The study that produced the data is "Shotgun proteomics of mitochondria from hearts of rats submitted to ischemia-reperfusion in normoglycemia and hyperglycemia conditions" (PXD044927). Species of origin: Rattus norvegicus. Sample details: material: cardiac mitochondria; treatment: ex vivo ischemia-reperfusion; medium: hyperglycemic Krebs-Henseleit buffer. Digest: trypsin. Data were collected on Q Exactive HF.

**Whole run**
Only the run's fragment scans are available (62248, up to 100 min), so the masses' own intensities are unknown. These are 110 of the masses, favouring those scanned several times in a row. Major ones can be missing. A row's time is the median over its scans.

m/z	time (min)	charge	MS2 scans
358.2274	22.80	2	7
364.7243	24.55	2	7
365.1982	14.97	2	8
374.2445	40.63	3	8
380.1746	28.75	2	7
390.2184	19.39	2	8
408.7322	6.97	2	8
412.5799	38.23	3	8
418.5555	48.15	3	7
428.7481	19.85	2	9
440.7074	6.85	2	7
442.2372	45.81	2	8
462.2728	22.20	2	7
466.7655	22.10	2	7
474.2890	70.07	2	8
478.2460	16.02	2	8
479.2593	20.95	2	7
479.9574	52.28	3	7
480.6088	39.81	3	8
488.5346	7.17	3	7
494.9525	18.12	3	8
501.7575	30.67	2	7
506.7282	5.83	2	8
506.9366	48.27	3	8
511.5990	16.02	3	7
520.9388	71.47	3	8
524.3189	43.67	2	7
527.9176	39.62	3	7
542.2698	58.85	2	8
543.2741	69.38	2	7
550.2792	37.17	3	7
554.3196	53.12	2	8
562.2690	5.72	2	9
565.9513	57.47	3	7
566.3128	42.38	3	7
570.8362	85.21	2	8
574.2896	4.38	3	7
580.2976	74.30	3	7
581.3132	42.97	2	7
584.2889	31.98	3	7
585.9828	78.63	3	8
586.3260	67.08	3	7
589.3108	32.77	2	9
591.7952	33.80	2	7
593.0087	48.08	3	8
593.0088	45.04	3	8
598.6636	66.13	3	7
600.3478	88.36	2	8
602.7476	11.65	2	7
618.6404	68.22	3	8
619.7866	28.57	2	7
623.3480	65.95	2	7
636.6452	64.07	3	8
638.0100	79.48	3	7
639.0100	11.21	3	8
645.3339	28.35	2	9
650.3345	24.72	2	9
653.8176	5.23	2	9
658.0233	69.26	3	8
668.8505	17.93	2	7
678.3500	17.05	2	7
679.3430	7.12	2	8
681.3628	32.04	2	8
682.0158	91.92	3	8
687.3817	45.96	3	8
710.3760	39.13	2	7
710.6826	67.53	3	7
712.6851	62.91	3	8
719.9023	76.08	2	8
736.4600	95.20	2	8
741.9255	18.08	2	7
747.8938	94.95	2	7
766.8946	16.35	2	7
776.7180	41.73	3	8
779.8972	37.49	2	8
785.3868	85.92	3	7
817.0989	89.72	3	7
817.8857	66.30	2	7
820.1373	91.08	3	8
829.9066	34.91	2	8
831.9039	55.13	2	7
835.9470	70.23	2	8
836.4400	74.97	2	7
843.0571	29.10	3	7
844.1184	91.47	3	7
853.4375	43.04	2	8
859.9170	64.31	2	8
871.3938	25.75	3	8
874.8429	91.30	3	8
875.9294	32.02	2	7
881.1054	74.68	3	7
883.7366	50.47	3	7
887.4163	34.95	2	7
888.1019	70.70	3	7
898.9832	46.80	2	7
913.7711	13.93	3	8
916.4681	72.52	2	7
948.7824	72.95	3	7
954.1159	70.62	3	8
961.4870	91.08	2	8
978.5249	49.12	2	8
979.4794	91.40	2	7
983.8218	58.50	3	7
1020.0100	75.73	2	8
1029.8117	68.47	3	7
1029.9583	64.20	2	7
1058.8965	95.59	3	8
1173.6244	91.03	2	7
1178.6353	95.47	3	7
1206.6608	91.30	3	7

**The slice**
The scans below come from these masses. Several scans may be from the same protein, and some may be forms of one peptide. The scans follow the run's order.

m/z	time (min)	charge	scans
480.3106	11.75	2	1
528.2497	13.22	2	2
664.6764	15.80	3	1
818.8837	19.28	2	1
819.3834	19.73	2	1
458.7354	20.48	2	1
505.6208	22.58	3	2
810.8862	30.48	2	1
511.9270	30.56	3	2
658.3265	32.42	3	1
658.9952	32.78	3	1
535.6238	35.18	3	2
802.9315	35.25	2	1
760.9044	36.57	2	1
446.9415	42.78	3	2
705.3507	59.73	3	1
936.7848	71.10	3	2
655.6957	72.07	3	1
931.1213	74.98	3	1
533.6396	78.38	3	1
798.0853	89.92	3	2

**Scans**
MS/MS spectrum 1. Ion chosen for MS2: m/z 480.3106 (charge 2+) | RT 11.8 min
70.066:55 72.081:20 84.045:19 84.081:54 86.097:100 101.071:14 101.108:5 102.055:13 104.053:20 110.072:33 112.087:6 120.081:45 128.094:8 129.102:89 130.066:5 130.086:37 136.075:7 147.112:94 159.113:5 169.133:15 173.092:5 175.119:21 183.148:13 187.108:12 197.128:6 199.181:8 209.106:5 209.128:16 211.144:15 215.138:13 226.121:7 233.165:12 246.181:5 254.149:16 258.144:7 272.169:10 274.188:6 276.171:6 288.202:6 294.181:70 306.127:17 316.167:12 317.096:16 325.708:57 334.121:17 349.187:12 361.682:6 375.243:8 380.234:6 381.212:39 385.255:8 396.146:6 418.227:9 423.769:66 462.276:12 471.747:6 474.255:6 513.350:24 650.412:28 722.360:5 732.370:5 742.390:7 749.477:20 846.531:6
What each peak is: 175.119 [y1+ +R], 272.169 [y2+ +P], 385.255 [y3+ +L], 513.350 [y4+ +K], 650.412 [y5+ +H], 325.708 [y5++], 749.477 [y6+ +V], 375.243 [y6++], 846.531 [y7+ +P], 423.769 [y7++], 211.144 [b2+ +IP], 183.148 [a2+], 70.066 [P immonium], 72.081 [V immonium], 84.081 [K-NH3 immonium], 86.097 [L/I immonium], 101.108 [K immonium], 110.072 [H immonium], 112.087 [R-NH3 immonium]
Top candidate: IPVHKLPR, probability 0.99
Source protein: NAD-dependent protein deacylase sirtuin-5, mitochondrial (Sirt5, Q68FX9)

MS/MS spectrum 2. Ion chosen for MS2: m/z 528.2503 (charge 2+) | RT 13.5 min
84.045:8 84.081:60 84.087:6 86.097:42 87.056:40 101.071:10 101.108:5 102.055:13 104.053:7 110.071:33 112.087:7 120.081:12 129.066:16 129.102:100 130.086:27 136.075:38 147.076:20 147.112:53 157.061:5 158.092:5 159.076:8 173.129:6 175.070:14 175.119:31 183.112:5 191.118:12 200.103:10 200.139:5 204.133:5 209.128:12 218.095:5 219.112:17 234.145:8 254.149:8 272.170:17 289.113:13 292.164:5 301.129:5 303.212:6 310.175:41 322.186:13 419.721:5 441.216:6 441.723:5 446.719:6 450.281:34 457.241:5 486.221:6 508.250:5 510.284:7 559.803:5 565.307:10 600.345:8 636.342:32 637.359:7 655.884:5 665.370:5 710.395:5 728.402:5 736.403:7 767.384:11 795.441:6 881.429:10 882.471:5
What each peak is: 147.112 [y1+ +K], 303.212 [y2+ +R], 450.281 [y3+ +F], 565.307 [y4+ +D], 636.342 [y5+ +A], 767.384 [y6+ +M], 881.429 [y7+ +N], 441.216 [y7++], 175.070 [b2+ +SS], 289.113 [b3+ +N], 129.102 [y1-H2O+], 130.086 [y1-NH3+], 157.061 [b2-H2O+], 147.076 [a2+], 84.081 [K-NH3 immonium], 87.056 [N immonium], 101.108 [K immonium], 104.053 [M immonium], 112.087 [R-NH3 immonium], 120.081 [F immonium]
Top candidate: SSNMADFRK, probability 0.99
Source protein: NAD-dependent protein deacylase sirtuin-5, mitochondrial (Sirt5, Q68FX9)

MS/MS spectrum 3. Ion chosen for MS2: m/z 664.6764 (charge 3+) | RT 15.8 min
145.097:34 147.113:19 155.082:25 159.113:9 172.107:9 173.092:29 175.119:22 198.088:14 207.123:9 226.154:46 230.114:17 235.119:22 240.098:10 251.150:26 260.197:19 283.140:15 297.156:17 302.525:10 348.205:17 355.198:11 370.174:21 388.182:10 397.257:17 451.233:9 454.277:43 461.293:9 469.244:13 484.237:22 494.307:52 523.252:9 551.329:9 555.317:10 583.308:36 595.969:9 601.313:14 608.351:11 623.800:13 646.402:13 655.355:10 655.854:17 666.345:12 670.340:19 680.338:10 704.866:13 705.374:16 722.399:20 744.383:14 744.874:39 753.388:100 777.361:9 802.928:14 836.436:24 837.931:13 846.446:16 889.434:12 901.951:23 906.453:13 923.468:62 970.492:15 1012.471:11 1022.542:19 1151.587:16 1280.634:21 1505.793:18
What each peak is: 147.113 [y1+ +K], 260.197 [y2+ +L], 397.257 [y3+ +H], 494.307 [y4+ +P], 608.351 [y5+ +N], 722.399 [y6+ +N], 836.436 [y7+ +N], 923.468 [y8+ +S], 1022.542 [y9+ +V], 1151.587 [y10+ +E], 1280.634 [y11+ +E], 704.866 [y12++ +K], 1505.793 [y13+ +P], 753.388 [y13++], 802.928 [y14++ +V], 846.446 [y15++ +S], 173.092 [b2+ +AT], 388.182 [b4+ +QS], 970.492 [b9+], 705.374 [y6-NH3+], 906.453 [y8-NH3+], 744.383 [y13-H2O++], 744.874 [y13-NH3++], 837.931 [y15-NH3++], 901.951 [y16-NH3++], 155.082 [b2-H2O+], 283.140 [b3-H2O+], 370.174 [b4-H2O+], 469.244 [b5-H2O+], 145.097 [a2+], 207.123 [internal-PH-CO], 226.154 [internal-PK], 230.114 [internal-TQ], 235.119 [internal-PH], 251.150 [internal-HL], 348.205 [internal-PHL], 355.198 [internal-PKE], 583.308 [internal-PKEEV], 670.340 [internal-PKEEVS]
Top candidate: ATQSVPKEEVSNNNPHLK, probability 0.99
Source protein: GrpE protein homolog 1, mitochondrial (Grpel1, P97576)

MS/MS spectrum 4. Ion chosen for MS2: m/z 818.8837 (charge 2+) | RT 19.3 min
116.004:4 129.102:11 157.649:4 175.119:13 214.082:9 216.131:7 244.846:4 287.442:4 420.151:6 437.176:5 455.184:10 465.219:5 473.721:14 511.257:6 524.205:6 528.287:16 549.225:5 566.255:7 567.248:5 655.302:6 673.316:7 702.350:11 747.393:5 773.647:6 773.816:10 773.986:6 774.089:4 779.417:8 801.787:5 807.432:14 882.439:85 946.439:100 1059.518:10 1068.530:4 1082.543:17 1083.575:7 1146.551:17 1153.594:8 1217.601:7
What each peak is: 175.119 [y1+ +R], 528.287 [y4+ +PQQ], 702.350 [y6+ +SS], 946.439 [y8+ +PM(+15.99)], 473.721 [y8++], 1059.518 [y9+ +L], 1146.551 [y10+ +S], 1217.601 [y11+ +A], 511.257 [y4-NH3+], 882.439 [y8-CH4SO+], 1153.594 [y11-CH4SO+], 214.082 [b3-H2O+], 673.316 [b8-H2O+]
Top candidate: GSSSTASLPM(+15.99)SSPQQR, probability 0.90
Source protein: Popeye domain-containing protein 1 (Popdc1, Q3BCU4)

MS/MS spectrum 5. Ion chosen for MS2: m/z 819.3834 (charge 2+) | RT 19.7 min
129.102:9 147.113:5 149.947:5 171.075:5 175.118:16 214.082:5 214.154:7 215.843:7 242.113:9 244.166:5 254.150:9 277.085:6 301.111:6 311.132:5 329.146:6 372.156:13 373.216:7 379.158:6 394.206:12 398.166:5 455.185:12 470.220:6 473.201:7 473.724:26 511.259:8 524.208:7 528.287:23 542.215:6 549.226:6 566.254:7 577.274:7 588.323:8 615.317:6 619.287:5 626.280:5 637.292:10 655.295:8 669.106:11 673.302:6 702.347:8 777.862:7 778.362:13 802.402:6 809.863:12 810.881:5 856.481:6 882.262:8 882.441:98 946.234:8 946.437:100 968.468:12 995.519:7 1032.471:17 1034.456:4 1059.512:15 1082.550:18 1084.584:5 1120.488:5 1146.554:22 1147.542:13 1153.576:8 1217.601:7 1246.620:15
What each peak is: 175.118 [y1+ +R], 528.287 [y4+ +PQQ], 615.317 [y5+ +S], 702.347 [y6+ +S], 946.437 [y8+ +PM(+15.99)], 473.724 [y8++], 1059.512 [y9+ +L], 1146.554 [y10+ +S], 1217.601 [y11+ +A], 511.259 [y4-NH3+], 882.441 [y8-CH4SO+], 995.519 [y9-CH4SO+], 1082.550 [y10-CH4SO+], 214.082 [b3-H2O+], 301.111 [b4-H2O+], 473.201 [b6-H2O+], 673.302 [b8-H2O+], 809.863 [p-H2O++]
Top candidate: GSSSTASLPM(+15.99)SSPQQR at M+1, probability 0.99
Source protein: Popeye domain-containing protein 1 (Popdc1, Q3BCU4)

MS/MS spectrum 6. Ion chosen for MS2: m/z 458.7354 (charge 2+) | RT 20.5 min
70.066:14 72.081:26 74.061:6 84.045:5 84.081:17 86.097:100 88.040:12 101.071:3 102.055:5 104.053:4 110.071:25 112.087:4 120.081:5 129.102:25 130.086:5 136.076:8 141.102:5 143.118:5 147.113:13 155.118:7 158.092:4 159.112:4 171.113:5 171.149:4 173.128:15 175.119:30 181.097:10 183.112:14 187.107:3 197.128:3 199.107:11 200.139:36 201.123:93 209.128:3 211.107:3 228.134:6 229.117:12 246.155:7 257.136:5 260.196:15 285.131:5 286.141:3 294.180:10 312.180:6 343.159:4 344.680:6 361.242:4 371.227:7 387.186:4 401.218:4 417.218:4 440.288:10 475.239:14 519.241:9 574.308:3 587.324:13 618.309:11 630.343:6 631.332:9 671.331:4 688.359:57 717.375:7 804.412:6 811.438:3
What each peak is: 175.119 [y1+ +R], 312.180 [y2+ +H], 475.239 [y3+ +Y], 574.308 [y4+ +V], 631.332 [y5+ +G], 688.359 [y6+ +G], 344.680 [y6++], 401.218 [y7++ +L], 229.117 [b2+ +DL], 286.141 [b3+ +G], 343.159 [b4+ +G], 158.092 [y1-NH3+], 671.331 [y6-NH3+], 211.107 [b2-H2O+], 88.040 [a1+], 201.123 [a2+], 143.118 [internal-LG-CO], 171.113 [internal-LG], 228.134 [internal-LGG], 72.081 [V immonium], 86.097 [L/I immonium], 110.071 [H immonium], 112.087 [R-NH3 immonium], 136.076 [Y immonium]
Top candidate: DLGGVYHR, probability 0.99
Source protein: Popeye domain-containing protein 1 (Popdc1, Q3BCU4)

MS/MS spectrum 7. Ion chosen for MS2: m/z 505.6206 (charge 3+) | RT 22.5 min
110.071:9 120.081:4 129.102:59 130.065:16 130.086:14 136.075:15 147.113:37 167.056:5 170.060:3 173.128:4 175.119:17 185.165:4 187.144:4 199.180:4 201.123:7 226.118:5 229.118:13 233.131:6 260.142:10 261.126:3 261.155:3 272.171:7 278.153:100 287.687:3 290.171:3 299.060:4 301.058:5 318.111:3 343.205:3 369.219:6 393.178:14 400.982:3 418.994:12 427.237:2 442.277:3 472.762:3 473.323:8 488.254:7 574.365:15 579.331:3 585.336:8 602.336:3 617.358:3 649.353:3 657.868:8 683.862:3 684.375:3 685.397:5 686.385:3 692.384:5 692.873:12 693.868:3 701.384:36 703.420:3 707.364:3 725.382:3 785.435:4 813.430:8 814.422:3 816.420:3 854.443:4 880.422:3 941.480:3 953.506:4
What each peak is: no ion series assigned
Top candidate: unknown

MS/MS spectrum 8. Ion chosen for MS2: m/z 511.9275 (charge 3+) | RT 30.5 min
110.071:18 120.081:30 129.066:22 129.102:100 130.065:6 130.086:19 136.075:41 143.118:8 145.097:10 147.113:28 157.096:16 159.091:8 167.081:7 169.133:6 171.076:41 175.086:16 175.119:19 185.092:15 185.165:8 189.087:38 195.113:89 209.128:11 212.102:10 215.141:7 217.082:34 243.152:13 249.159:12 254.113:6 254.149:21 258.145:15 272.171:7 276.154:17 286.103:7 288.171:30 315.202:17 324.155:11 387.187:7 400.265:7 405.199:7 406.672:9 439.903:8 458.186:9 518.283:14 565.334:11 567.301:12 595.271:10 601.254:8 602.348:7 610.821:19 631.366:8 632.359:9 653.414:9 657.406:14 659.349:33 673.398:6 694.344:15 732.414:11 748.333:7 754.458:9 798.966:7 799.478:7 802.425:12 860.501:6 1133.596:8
What each peak is: 147.113 [y1+ +K], 276.154 [y2+ +E], 405.199 [y3+ +E], 518.283 [y4+ +L], 631.366 [y5+ +L], 732.414 [y6+ +T], 860.501 [y7+ +K], 1133.596 [y10+ +SAD], 567.301 [y10++], 610.821 [y11++ +S], 659.349 [y12++ +P], 439.903 [y12+++], 217.082 [b2+ +TD], 694.344 [b13++], 129.102 [y1-H2O+], 130.086 [y1-NH3+], 258.145 [y2-H2O+], 387.187 [y3-H2O+], 189.087 [a2+], 458.186 [internal-PSSAD]
Top candidate: TDPSSADKTLLEEK, probability 0.99
Source protein: GrpE protein homolog 1, mitochondrial (Grpel1, P97576)

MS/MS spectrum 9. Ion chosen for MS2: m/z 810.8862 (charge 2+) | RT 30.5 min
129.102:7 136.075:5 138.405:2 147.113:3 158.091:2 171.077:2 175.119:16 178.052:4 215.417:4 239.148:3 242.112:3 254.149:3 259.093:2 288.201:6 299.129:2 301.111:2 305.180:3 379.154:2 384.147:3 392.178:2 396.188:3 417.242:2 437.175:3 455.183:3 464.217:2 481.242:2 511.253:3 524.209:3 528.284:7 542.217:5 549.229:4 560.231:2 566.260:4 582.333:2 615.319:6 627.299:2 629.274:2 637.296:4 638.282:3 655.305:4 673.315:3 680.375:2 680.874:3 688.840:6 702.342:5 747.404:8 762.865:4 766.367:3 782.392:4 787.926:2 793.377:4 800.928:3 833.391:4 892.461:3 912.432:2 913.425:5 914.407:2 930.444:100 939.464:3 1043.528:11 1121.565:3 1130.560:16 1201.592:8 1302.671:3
Against scan 4, the neutral mass is about 15.99 Da lighter. Recurring here: that scan's y1+ and y4+. Moved by the same mass: that scan's y8+ to 930.444, y9+ to 1043.528, y10+ to 1130.560, y11+ to 1201.592.
What each peak is: 175.119 [y1+ +R], 528.284 [y4+ +PQQ], 615.319 [y5+ +S], 833.391 [y7+ +MS], 930.444 [y8+ +P], 1043.528 [y9+ +L], 1130.560 [y10+ +S], 1201.592 [y11+ +A], 158.091 [y1-NH3+], 912.432 [y8-H2O+], 913.425 [y8-NH3+], 301.111 [b4-H2O+], 560.231 [b7-H2O+], 673.315 [b8-H2O+]
Top candidate: GSSSTASLPMSSPQQR, probability 0.99
Source protein: Popeye domain-containing protein 1 (Popdc1, Q3BCU4)

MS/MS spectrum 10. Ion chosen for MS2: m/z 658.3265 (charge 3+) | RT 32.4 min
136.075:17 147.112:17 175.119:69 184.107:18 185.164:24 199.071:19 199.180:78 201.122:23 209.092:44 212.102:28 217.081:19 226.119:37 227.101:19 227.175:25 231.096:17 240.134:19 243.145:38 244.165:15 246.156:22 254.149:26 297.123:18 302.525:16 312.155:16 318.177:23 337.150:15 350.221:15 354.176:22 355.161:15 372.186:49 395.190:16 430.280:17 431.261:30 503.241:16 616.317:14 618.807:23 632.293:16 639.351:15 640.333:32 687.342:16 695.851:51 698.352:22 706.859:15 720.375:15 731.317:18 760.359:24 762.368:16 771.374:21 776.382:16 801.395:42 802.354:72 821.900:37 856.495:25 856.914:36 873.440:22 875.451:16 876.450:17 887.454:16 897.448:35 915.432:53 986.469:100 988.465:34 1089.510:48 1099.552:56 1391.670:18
What each peak is: 175.119 [y1+ +R], 246.156 [y2+ +A], 731.317 [y5+ +QC(+125.05)E], 802.354 [y6+ +A], 915.432 [y7+ +I], 986.469 [y8+ +A], 1099.552 [y9+ +L], 618.807 [y10++ +H], 695.851 [y12++ +PG], 801.395 [y14++ +PN], 243.145 [b2+ +NK], 372.186 [b3+ +E], 687.342 [y12-NH3++], 856.914 [y15-H2O++], 226.119 [b2-NH3+], 354.176 [b3-H2O+], 355.161 [b3-NH3+], 184.107 [internal-PN-CO], 209.092 [internal-EP-H2O], 212.102 [internal-PN], 227.101 [internal-EP], 616.317 [internal-PNPGHL]
Top candidate: NKEPNPGHLAIAQC(+125.05)EAR, probability 0.99
Source protein: NAD-dependent protein deacylase sirtuin-5, mitochondrial (Sirt5, Q68FX9)
Further peaks fit a co-eluting peptide: LITDLQDQNQK [z=2] - 147.112 [y1+], 227.175 [b2+], 760.359 [y6+], 873.440 [y7+], 988.465 [y8+], 1089.510 [y9+]

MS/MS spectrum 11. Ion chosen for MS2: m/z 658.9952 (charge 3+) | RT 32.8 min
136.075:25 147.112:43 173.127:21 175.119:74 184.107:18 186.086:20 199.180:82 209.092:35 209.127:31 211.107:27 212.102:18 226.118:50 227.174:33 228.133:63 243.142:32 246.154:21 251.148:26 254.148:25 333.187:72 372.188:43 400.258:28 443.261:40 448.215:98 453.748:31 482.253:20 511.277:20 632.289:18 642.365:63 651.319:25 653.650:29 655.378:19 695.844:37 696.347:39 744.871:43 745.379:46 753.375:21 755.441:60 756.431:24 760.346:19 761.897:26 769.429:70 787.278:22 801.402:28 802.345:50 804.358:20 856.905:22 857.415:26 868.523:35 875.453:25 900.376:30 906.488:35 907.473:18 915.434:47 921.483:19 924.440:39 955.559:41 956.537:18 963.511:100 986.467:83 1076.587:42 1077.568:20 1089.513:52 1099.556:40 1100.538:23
What each peak is: 175.119 [y1+ +R], 246.154 [y2+ +A], 802.345 [y6+], 915.434 [y7+ +I], 986.467 [y8+ +A], 1099.556 [y9+ +L], 695.844 [y12++ +PGH], 801.402 [y14++ +PN], 243.142 [b2+ +NK], 372.188 [b3+ +E], 856.905 [y15-H2O++], 857.415 [y15-NH3++], 226.118 [b2-NH3+], 696.347 [y12++ isotope]
Top candidate: NKEPNPGHLAIAQC(+125.05)EAR at M+2, probability 0.99
Source protein: NAD-dependent protein deacylase sirtuin-5, mitochondrial (Sirt5, Q68FX9)

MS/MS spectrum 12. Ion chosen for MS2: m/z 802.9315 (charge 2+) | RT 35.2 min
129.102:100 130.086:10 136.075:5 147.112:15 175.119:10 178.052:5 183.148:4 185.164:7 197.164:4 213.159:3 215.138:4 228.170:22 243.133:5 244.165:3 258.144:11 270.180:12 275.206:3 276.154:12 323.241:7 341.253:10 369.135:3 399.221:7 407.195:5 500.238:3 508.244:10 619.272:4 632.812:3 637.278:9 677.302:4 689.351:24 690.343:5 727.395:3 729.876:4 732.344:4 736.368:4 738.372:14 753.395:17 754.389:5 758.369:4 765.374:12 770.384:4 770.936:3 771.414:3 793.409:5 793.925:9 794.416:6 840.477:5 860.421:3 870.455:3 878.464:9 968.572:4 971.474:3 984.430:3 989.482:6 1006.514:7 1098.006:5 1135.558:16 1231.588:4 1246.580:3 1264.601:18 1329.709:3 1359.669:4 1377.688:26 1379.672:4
What each peak is: 147.112 [y1+ +K], 276.154 [y2+ +E], 407.195 [y3+ +M], 508.244 [y4+ +T], 637.278 [y5+ +E], 765.374 [y6+ +K], 878.464 [y7+ +L], 1006.514 [y8+ +Q], 1135.558 [y9+ +E], 1264.601 [y10+ +E], 632.812 [y10++], 1377.688 [y11+ +L], 689.351 [y11++], 753.395 [y12++ +K], 228.170 [b2+ +VK], 341.253 [b3+ +L], 727.395 [b6+ +EEQ], 840.477 [b7+ +L], 968.572 [b8+ +K], 1329.709 [b11+ +ETM], 729.876 [b12++ +E], 129.102 [y1-H2O+], 130.086 [y1-NH3+], 258.144 [y2-H2O+], 619.272 [y5-H2O+], 989.482 [y8-NH3+], 1246.580 [y10-H2O+], 1359.669 [y11-H2O+], 323.241 [b3-H2O+], 793.925 [p-H2O++], 794.416 [p-NH3++], 215.138 [internal-LE-CO], 243.133 [internal-LE]
Top candidate: VKLEEQLKETMEK, probability 0.99
Source protein: GrpE protein homolog 1, mitochondrial (Grpel1, P97576)

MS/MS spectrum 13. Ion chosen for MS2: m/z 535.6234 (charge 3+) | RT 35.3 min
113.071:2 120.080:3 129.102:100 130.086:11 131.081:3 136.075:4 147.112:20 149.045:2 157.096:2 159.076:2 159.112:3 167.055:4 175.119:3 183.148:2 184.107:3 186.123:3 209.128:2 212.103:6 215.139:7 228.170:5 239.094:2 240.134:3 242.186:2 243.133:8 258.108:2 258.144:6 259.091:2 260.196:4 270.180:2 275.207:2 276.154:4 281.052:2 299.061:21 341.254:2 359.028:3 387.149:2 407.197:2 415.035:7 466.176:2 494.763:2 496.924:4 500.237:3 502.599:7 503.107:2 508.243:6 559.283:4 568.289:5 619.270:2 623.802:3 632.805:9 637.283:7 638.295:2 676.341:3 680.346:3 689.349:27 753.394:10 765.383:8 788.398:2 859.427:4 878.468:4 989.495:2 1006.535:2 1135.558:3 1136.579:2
The same neutral mass as scan 12, in a different charge state and at about the same time. Recurring here: that scan's y5+, y6+, y7+, y8+, y9+, y10++, y11++ and y12++.
What each peak is: 147.112 [y1+ +K], 276.154 [y2+ +E], 407.197 [y3+ +M], 508.243 [y4+ +T], 637.283 [y5+ +E], 765.383 [y6+ +K], 878.468 [y7+ +L], 1006.535 [y8+ +Q], 1135.558 [y9+ +E], 568.289 [y9++], 632.805 [y10++ +E], 689.349 [y11++ +L], 753.394 [y12++ +K], 502.599 [y12+++], 228.170 [b2+ +VK], 341.254 [b3+ +L], 129.102 [y1-H2O+], 130.086 [y1-NH3+], 258.144 [y2-H2O+], 619.270 [y5-H2O+], 989.495 [y8-NH3+], 494.763 [y8-H2O++], 559.283 [y9-H2O++], 623.802 [y10-H2O++], 680.346 [y11-H2O++], 387.149 [internal-EEQ], 500.237 [internal-LEEQ]
Top candidate: VKLEEQLKETMEK, probability 0.99
Source protein: GrpE protein homolog 1, mitochondrial (Grpel1, P97576)

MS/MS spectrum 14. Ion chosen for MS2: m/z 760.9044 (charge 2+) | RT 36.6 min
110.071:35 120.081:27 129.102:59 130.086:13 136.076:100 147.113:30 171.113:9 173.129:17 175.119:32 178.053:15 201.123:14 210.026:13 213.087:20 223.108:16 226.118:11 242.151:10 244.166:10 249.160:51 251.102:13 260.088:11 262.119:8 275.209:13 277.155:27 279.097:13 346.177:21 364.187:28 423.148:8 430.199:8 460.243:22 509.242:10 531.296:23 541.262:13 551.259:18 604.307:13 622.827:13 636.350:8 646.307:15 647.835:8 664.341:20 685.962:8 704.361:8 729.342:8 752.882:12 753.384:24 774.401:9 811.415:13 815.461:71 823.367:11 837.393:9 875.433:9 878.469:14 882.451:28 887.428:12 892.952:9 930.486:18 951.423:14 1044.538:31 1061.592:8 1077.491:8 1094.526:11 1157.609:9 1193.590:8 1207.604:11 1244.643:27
What each peak is: 147.113 [y1+ +K], 275.209 [y2+ +K], 815.461 [y7+], 930.486 [y8+ +D], 1044.538 [y9+ +N], 1157.609 [y10+ +L], 1244.643 [y11+ +S], 622.827 [y11++], 704.361 [y12++ +Y], 277.155 [b2+ +LY], 364.187 [b3+ +S], 129.102 [y1-H2O+], 130.086 [y1-NH3+], 346.177 [b3-H2O+], 249.160 [a2+], 541.262 [internal-PTLND], 136.076 [Y immonium]
Top candidate: LYSLNDPTLNDKK, probability 0.99
Source protein: Popeye domain-containing protein 1 (Popdc1, Q3BCU4)

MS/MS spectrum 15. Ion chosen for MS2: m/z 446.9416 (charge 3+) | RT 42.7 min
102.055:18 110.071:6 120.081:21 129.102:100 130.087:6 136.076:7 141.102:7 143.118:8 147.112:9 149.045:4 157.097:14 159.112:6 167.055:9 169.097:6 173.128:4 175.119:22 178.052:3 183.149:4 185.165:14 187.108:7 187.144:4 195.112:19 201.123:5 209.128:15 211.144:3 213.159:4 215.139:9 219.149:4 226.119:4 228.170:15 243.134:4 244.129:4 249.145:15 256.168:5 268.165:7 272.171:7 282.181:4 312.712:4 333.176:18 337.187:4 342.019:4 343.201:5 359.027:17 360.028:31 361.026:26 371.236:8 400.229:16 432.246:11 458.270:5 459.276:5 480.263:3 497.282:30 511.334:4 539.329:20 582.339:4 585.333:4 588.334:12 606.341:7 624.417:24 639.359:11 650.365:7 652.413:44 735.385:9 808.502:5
What each peak is: 333.176 [y3+ +KDA], 432.246 [y4+ +V], 588.334 [y6+ +GV], 215.139 [b2+ +TL], 371.236 [b3+ +R], 539.329 [b5+ +PA], 652.413 [b6+ +L], 808.502 [b8+ +VG], 187.144 [a2+], 511.334 [a5+], 624.417 [a6+]
Top candidate: TLRPALVGVVKDA, probability 0.99
Source protein: GrpE protein homolog 1, mitochondrial (Grpel1, P97576)

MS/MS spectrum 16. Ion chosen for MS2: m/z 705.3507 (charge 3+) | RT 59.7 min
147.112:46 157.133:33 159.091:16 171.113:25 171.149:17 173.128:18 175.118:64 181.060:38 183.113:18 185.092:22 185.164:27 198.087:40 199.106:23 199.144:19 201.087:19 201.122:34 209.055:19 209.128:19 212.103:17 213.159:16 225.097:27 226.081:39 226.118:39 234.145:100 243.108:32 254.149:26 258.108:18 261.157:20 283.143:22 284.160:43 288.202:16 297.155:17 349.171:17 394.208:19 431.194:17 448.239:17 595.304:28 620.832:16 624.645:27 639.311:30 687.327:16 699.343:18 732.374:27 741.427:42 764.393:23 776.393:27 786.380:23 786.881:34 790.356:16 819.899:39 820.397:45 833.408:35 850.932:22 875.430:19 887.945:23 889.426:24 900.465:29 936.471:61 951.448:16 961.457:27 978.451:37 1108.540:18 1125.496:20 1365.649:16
What each peak is: 147.112 [y1+ +K], 234.145 [y2+ +S], 349.171 [y3+ +D], 448.239 [y4+ +V], 595.304 [y5+ +F], 732.374 [y6+ +H], 833.408 [y7+ +T], 961.457 [y8+ +Q], 1108.540 [y9+ +F], 1365.649 [y11+ +QE], 887.945 [y15++], 936.471 [y16++ +P], 624.645 [y16+++], 243.108 [b2+ +QN], 225.097 [b2-H2O+], 226.081 [b2-NH3+], 699.343 [p-H2O+++], 297.155 [internal-PQA], 394.208 [internal-PPQA]
Top candidate: QNPPQALQEFQTHFVDSK, probability 0.99
Source protein: Acyl-coenzyme A thioesterase THEM4 (Them4, Q566R0)

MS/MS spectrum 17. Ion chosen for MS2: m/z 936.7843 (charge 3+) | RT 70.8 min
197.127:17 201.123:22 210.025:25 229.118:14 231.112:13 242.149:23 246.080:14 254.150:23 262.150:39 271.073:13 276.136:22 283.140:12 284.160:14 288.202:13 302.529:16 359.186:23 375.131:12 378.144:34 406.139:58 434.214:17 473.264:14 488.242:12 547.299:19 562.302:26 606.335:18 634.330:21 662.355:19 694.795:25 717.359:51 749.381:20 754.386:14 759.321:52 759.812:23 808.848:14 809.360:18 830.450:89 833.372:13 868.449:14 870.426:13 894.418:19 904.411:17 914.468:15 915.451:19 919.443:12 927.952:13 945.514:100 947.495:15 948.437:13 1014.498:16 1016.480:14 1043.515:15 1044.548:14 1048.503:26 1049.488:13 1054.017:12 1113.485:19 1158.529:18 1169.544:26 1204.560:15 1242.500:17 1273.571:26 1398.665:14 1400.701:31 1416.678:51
What each peak is: 662.355 [y6+], 749.381 [y7+ +S], 945.514 [y9+ +PV], 473.264 [y9++], 276.136 [b2+ +M(+15.99)K], 914.468 [b8+], 1043.515 [b9+ +E], 1158.529 [b10+ +D], 1273.571 [b11+ +D], 694.795 [b12++ +D], 759.321 [b13++ +E], 808.848 [b14++ +V], 830.450 [y8-H2O+], 284.160 [internal-PVS], 434.214 [internal-PAHQ], 547.299 [internal-PAHQL]
Top candidate: M(+15.99)KPIEEGLEDDDEVFVPVSPAHQLP at M+1, probability 0.90
Source protein: Popeye domain-containing protein 1 (Popdc1, Q3BCU4)

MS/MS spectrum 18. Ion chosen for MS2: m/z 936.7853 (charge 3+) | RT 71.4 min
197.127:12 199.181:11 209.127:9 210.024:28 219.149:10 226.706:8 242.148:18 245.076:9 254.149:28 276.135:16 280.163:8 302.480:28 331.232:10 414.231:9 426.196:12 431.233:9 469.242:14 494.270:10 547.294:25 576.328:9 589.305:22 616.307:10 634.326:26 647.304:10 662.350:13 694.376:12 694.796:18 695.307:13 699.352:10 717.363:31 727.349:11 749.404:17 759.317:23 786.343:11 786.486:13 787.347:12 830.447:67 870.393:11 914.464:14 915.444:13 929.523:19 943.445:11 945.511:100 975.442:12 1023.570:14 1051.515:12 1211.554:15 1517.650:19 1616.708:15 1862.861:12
What each peak is: 494.270 [y4+], 662.350 [y6+ +PA], 749.404 [y7+ +S], 945.511 [y9+ +PV], 276.135 [b2+ +M(+15.99)K], 914.464 [b8+], 694.796 [b12++], 1517.650 [b13+ +E], 759.317 [b13++], 1616.708 [b14+ +V], 1862.861 [b16+ +FV], 830.447 [y8-H2O+], 469.242 [b4-NH3+], 547.294 [internal-PAHQL], 589.305 [internal-PVSPAH]
Top candidate: M(+15.99)KPIEEGLEDDDEVFVPVSPAHQLP at M+1, probability 0.90
Source protein: Popeye domain-containing protein 1 (Popdc1, Q3BCU4)

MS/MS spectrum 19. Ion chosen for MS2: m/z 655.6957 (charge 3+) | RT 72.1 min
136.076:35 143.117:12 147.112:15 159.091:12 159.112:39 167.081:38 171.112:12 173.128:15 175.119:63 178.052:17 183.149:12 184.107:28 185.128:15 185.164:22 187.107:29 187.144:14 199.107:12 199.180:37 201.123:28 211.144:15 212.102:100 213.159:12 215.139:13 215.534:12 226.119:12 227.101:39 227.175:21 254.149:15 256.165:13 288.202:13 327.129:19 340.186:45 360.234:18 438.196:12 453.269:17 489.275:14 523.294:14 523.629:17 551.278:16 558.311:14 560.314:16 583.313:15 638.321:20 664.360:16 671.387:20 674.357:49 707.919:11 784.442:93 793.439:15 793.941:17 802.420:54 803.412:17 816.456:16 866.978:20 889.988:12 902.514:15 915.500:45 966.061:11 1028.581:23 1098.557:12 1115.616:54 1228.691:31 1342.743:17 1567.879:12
What each peak is: 175.119 [y1+ +R], 360.234 [y3+ +GK], 489.275 [y4+ +E], 560.314 [y5+ +A], 674.357 [y6+ +N], 802.420 [y7+ +Q], 915.500 [y8+ +L], 1028.581 [y9+ +L], 1115.616 [y10+ +S], 558.311 [y10++], 1228.691 [y11+ +L], 1567.879 [y14+ +PEL], 784.442 [y14++], 889.988 [y16++ +PN], 187.107 [b2+ +VS], 159.112 [a2+], 256.165 [a3+], 340.186 [internal-PEL], 438.196 [internal-PNPE], 453.269 [internal-PELL], 551.278 [internal-PNPEL]
Top candidate: VSPNPELLSLLQNAEGKR, probability 0.99
Source protein: Synaptopodin-2 (Synpo2, D4A702)

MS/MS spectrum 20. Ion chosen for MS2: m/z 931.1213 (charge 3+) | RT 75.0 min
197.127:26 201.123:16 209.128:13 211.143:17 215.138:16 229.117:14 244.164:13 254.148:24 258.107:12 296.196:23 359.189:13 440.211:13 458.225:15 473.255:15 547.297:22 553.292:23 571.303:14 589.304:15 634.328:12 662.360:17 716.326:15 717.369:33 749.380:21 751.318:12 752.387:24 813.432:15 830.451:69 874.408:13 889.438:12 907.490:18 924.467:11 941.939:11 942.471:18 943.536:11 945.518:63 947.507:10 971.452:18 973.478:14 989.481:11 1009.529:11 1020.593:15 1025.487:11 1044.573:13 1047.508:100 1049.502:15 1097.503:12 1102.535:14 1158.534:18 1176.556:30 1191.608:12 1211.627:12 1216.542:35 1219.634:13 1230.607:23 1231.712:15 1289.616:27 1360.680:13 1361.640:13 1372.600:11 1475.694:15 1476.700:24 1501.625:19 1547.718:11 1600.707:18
What each peak is: 662.360 [y6+], 749.380 [y7+ +S], 945.518 [y9+ +PV], 473.255 [y9++], 1044.573 [y10+ +V], 1372.600 [b12+], 1501.625 [b13+ +E], 751.318 [b13++], 1600.707 [b14+ +V], 874.408 [b15++ +F], 211.143 [y2-H2O+], 830.451 [y8-H2O+], 296.196 [internal-VPV], 547.297 [internal-PAHQL], 589.304 [internal-PVSPAH]
Top candidate: MKPIEEGLEDDDEVFVPVSPAHQLP, probability 0.90
Source protein: Popeye domain-containing protein 1 (Popdc1, Q3BCU4)
Further peaks fit a co-eluting peptide: LTVADALEPVQFEDGQK [z=2] - 215.138 [b2+], 571.303 [b6+], 813.432 [b8+], 1047.508 [y9+], 1176.556 [y10+], 1475.694 [y13+]

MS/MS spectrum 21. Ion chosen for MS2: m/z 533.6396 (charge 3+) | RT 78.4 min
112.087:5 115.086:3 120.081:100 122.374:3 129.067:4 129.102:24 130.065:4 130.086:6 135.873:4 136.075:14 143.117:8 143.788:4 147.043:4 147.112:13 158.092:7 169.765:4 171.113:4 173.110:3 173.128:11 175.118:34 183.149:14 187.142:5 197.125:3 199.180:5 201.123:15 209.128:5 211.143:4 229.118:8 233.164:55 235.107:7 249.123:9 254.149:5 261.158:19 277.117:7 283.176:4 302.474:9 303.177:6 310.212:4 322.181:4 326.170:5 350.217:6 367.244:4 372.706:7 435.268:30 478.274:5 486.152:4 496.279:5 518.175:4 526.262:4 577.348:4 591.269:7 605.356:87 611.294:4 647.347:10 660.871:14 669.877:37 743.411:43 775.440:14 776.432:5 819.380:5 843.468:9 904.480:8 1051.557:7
What each peak is: 175.118 [y1+ +R], 435.268 [y3+ +LF], 647.347 [y5+ +PD], 372.706 [y6++ +P], 843.468 [y7+ +V], 605.356 [y10++ +PLR], 669.877 [y11++ +E], 743.411 [y12++ +F], 261.158 [b2+ +LF], 158.092 [y1-NH3+], 660.871 [y11-H2O++], 233.164 [a2+], 183.149 [internal-PL-CO], 197.125 [internal-VP], 201.123 [internal-DL-CO], 211.143 [internal-PL], 229.118 [internal-DL], 249.123 [internal-FE-CO], 277.117 [internal-FE], 326.170 [internal-PDL], 367.244 [internal-PLR], 112.087 [R-NH3 immonium], 120.081 [F immonium]
Top candidate: LFEPLRVPPDLFR, probability 0.99
Source protein: Popeye domain-containing protein 1 (Popdc1, Q3BCU4)

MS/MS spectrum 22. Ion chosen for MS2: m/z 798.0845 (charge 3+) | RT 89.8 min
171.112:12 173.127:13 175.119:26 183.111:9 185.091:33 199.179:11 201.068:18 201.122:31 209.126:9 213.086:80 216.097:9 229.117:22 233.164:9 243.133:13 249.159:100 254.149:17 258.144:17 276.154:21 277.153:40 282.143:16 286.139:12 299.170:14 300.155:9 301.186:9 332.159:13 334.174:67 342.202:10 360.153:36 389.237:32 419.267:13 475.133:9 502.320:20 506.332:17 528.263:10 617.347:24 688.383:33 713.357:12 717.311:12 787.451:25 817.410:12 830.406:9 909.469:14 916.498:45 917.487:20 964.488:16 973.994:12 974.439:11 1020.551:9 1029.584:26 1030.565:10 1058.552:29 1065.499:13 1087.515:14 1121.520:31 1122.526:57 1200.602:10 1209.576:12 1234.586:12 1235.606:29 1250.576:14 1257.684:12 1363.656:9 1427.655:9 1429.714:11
What each peak is: 276.154 [y2+ +EK], 389.237 [y3+ +L], 502.320 [y4+ +I], 617.347 [y5+ +D], 688.383 [y6+ +A], 787.451 [y7+ +V], 916.498 [y8+ +E], 1029.584 [y9+ +L], 1257.684 [y11+ +DL], 909.469 [y15++], 1058.552 [y18++ +GIQ], 277.153 [b2+ +LY], 334.174 [b3+ +G], 1250.576 [b10+], 1363.656 [b11+ +L], 258.144 [y2-H2O+], 964.488 [y16-H2O++], 249.159 [a2+], 171.112 [internal-GI], 201.122 [internal-DL-CO], 229.117 [internal-DL], 243.133 [internal-LE], 282.143 [internal-EVA-H2O], 286.139 [internal-VAD], 299.170 [internal-GIQ], 300.155 [internal-EVA], 342.202 [internal-DLL]
Top candidate: LYGIQGFC(+125.05)KDLLEVADILEK, probability 0.99
Source protein: GrpE protein homolog 1, mitochondrial (Grpel1, P97576)

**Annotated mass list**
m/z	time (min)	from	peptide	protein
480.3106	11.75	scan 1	IPVHKLPR	Sirt5
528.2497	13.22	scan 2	SSNMADFRK	Sirt5
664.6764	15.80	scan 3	ATQSVPKEEVSNNNPHLK	Grpel1
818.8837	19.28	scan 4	GSSSTASLPM(+15.99)SSPQQR	Popdc1
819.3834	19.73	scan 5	GSSSTASLPM(+15.99)SSPQQR at M+1	Popdc1
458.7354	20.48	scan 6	DLGGVYHR	Popdc1
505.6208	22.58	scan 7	unlabelled	-
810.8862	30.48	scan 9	GSSSTASLPMSSPQQR	Popdc1
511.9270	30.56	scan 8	TDPSSADKTLLEEK	Grpel1
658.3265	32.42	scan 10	NKEPNPGHLAIAQC(+125.05)EAR	Sirt5
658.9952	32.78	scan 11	NKEPNPGHLAIAQC(+125.05)EAR at M+2	Sirt5
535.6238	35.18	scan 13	VKLEEQLKETMEK	Grpel1
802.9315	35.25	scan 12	VKLEEQLKETMEK	Grpel1
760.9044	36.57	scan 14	LYSLNDPTLNDKK	Popdc1
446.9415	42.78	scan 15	TLRPALVGVVKDA	Grpel1
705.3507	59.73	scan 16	QNPPQALQEFQTHFVDSK	Them4
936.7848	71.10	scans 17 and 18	M(+15.99)KPIEEGLEDDDEVFVPVSPAHQLP at M+1	Popdc1
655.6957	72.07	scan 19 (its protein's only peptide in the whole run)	VSPNPELLSLLQNAEGKR	Synpo2 (rests on one peptide)
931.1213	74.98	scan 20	MKPIEEGLEDDDEVFVPVSPAHQLP	Popdc1
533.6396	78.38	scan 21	LFEPLRVPPDLFR	Popdc1
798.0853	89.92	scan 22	LYGIQGFC(+125.05)KDLLEVADILEK	Grpel1

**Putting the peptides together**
- Scans 1, 2, 10 and 11: 3 peptides of NAD-dependent protein deacylase sirtuin-5, mitochondrial (Sirt5, Q68FX9). These scans cover residues 37-45, 111-127 and 199-206 of its 310 residues.
- Scans 3, 8, 12, 13, 15 and 22: 5 peptides of GrpE protein homolog 1, mitochondrial (Grpel1, P97576). These scans cover residues 51-77, 101-138 and 205-217 of its 217 residues.
- Scans 4, 5, 6, 9, 14, 17, 18, 20 and 21: 5 peptides of Popeye domain-containing protein 1 (Popdc1, Q3BCU4). These scans cover residues 123-143, 261-273, 312-327 and 332-356 of its 356 residues.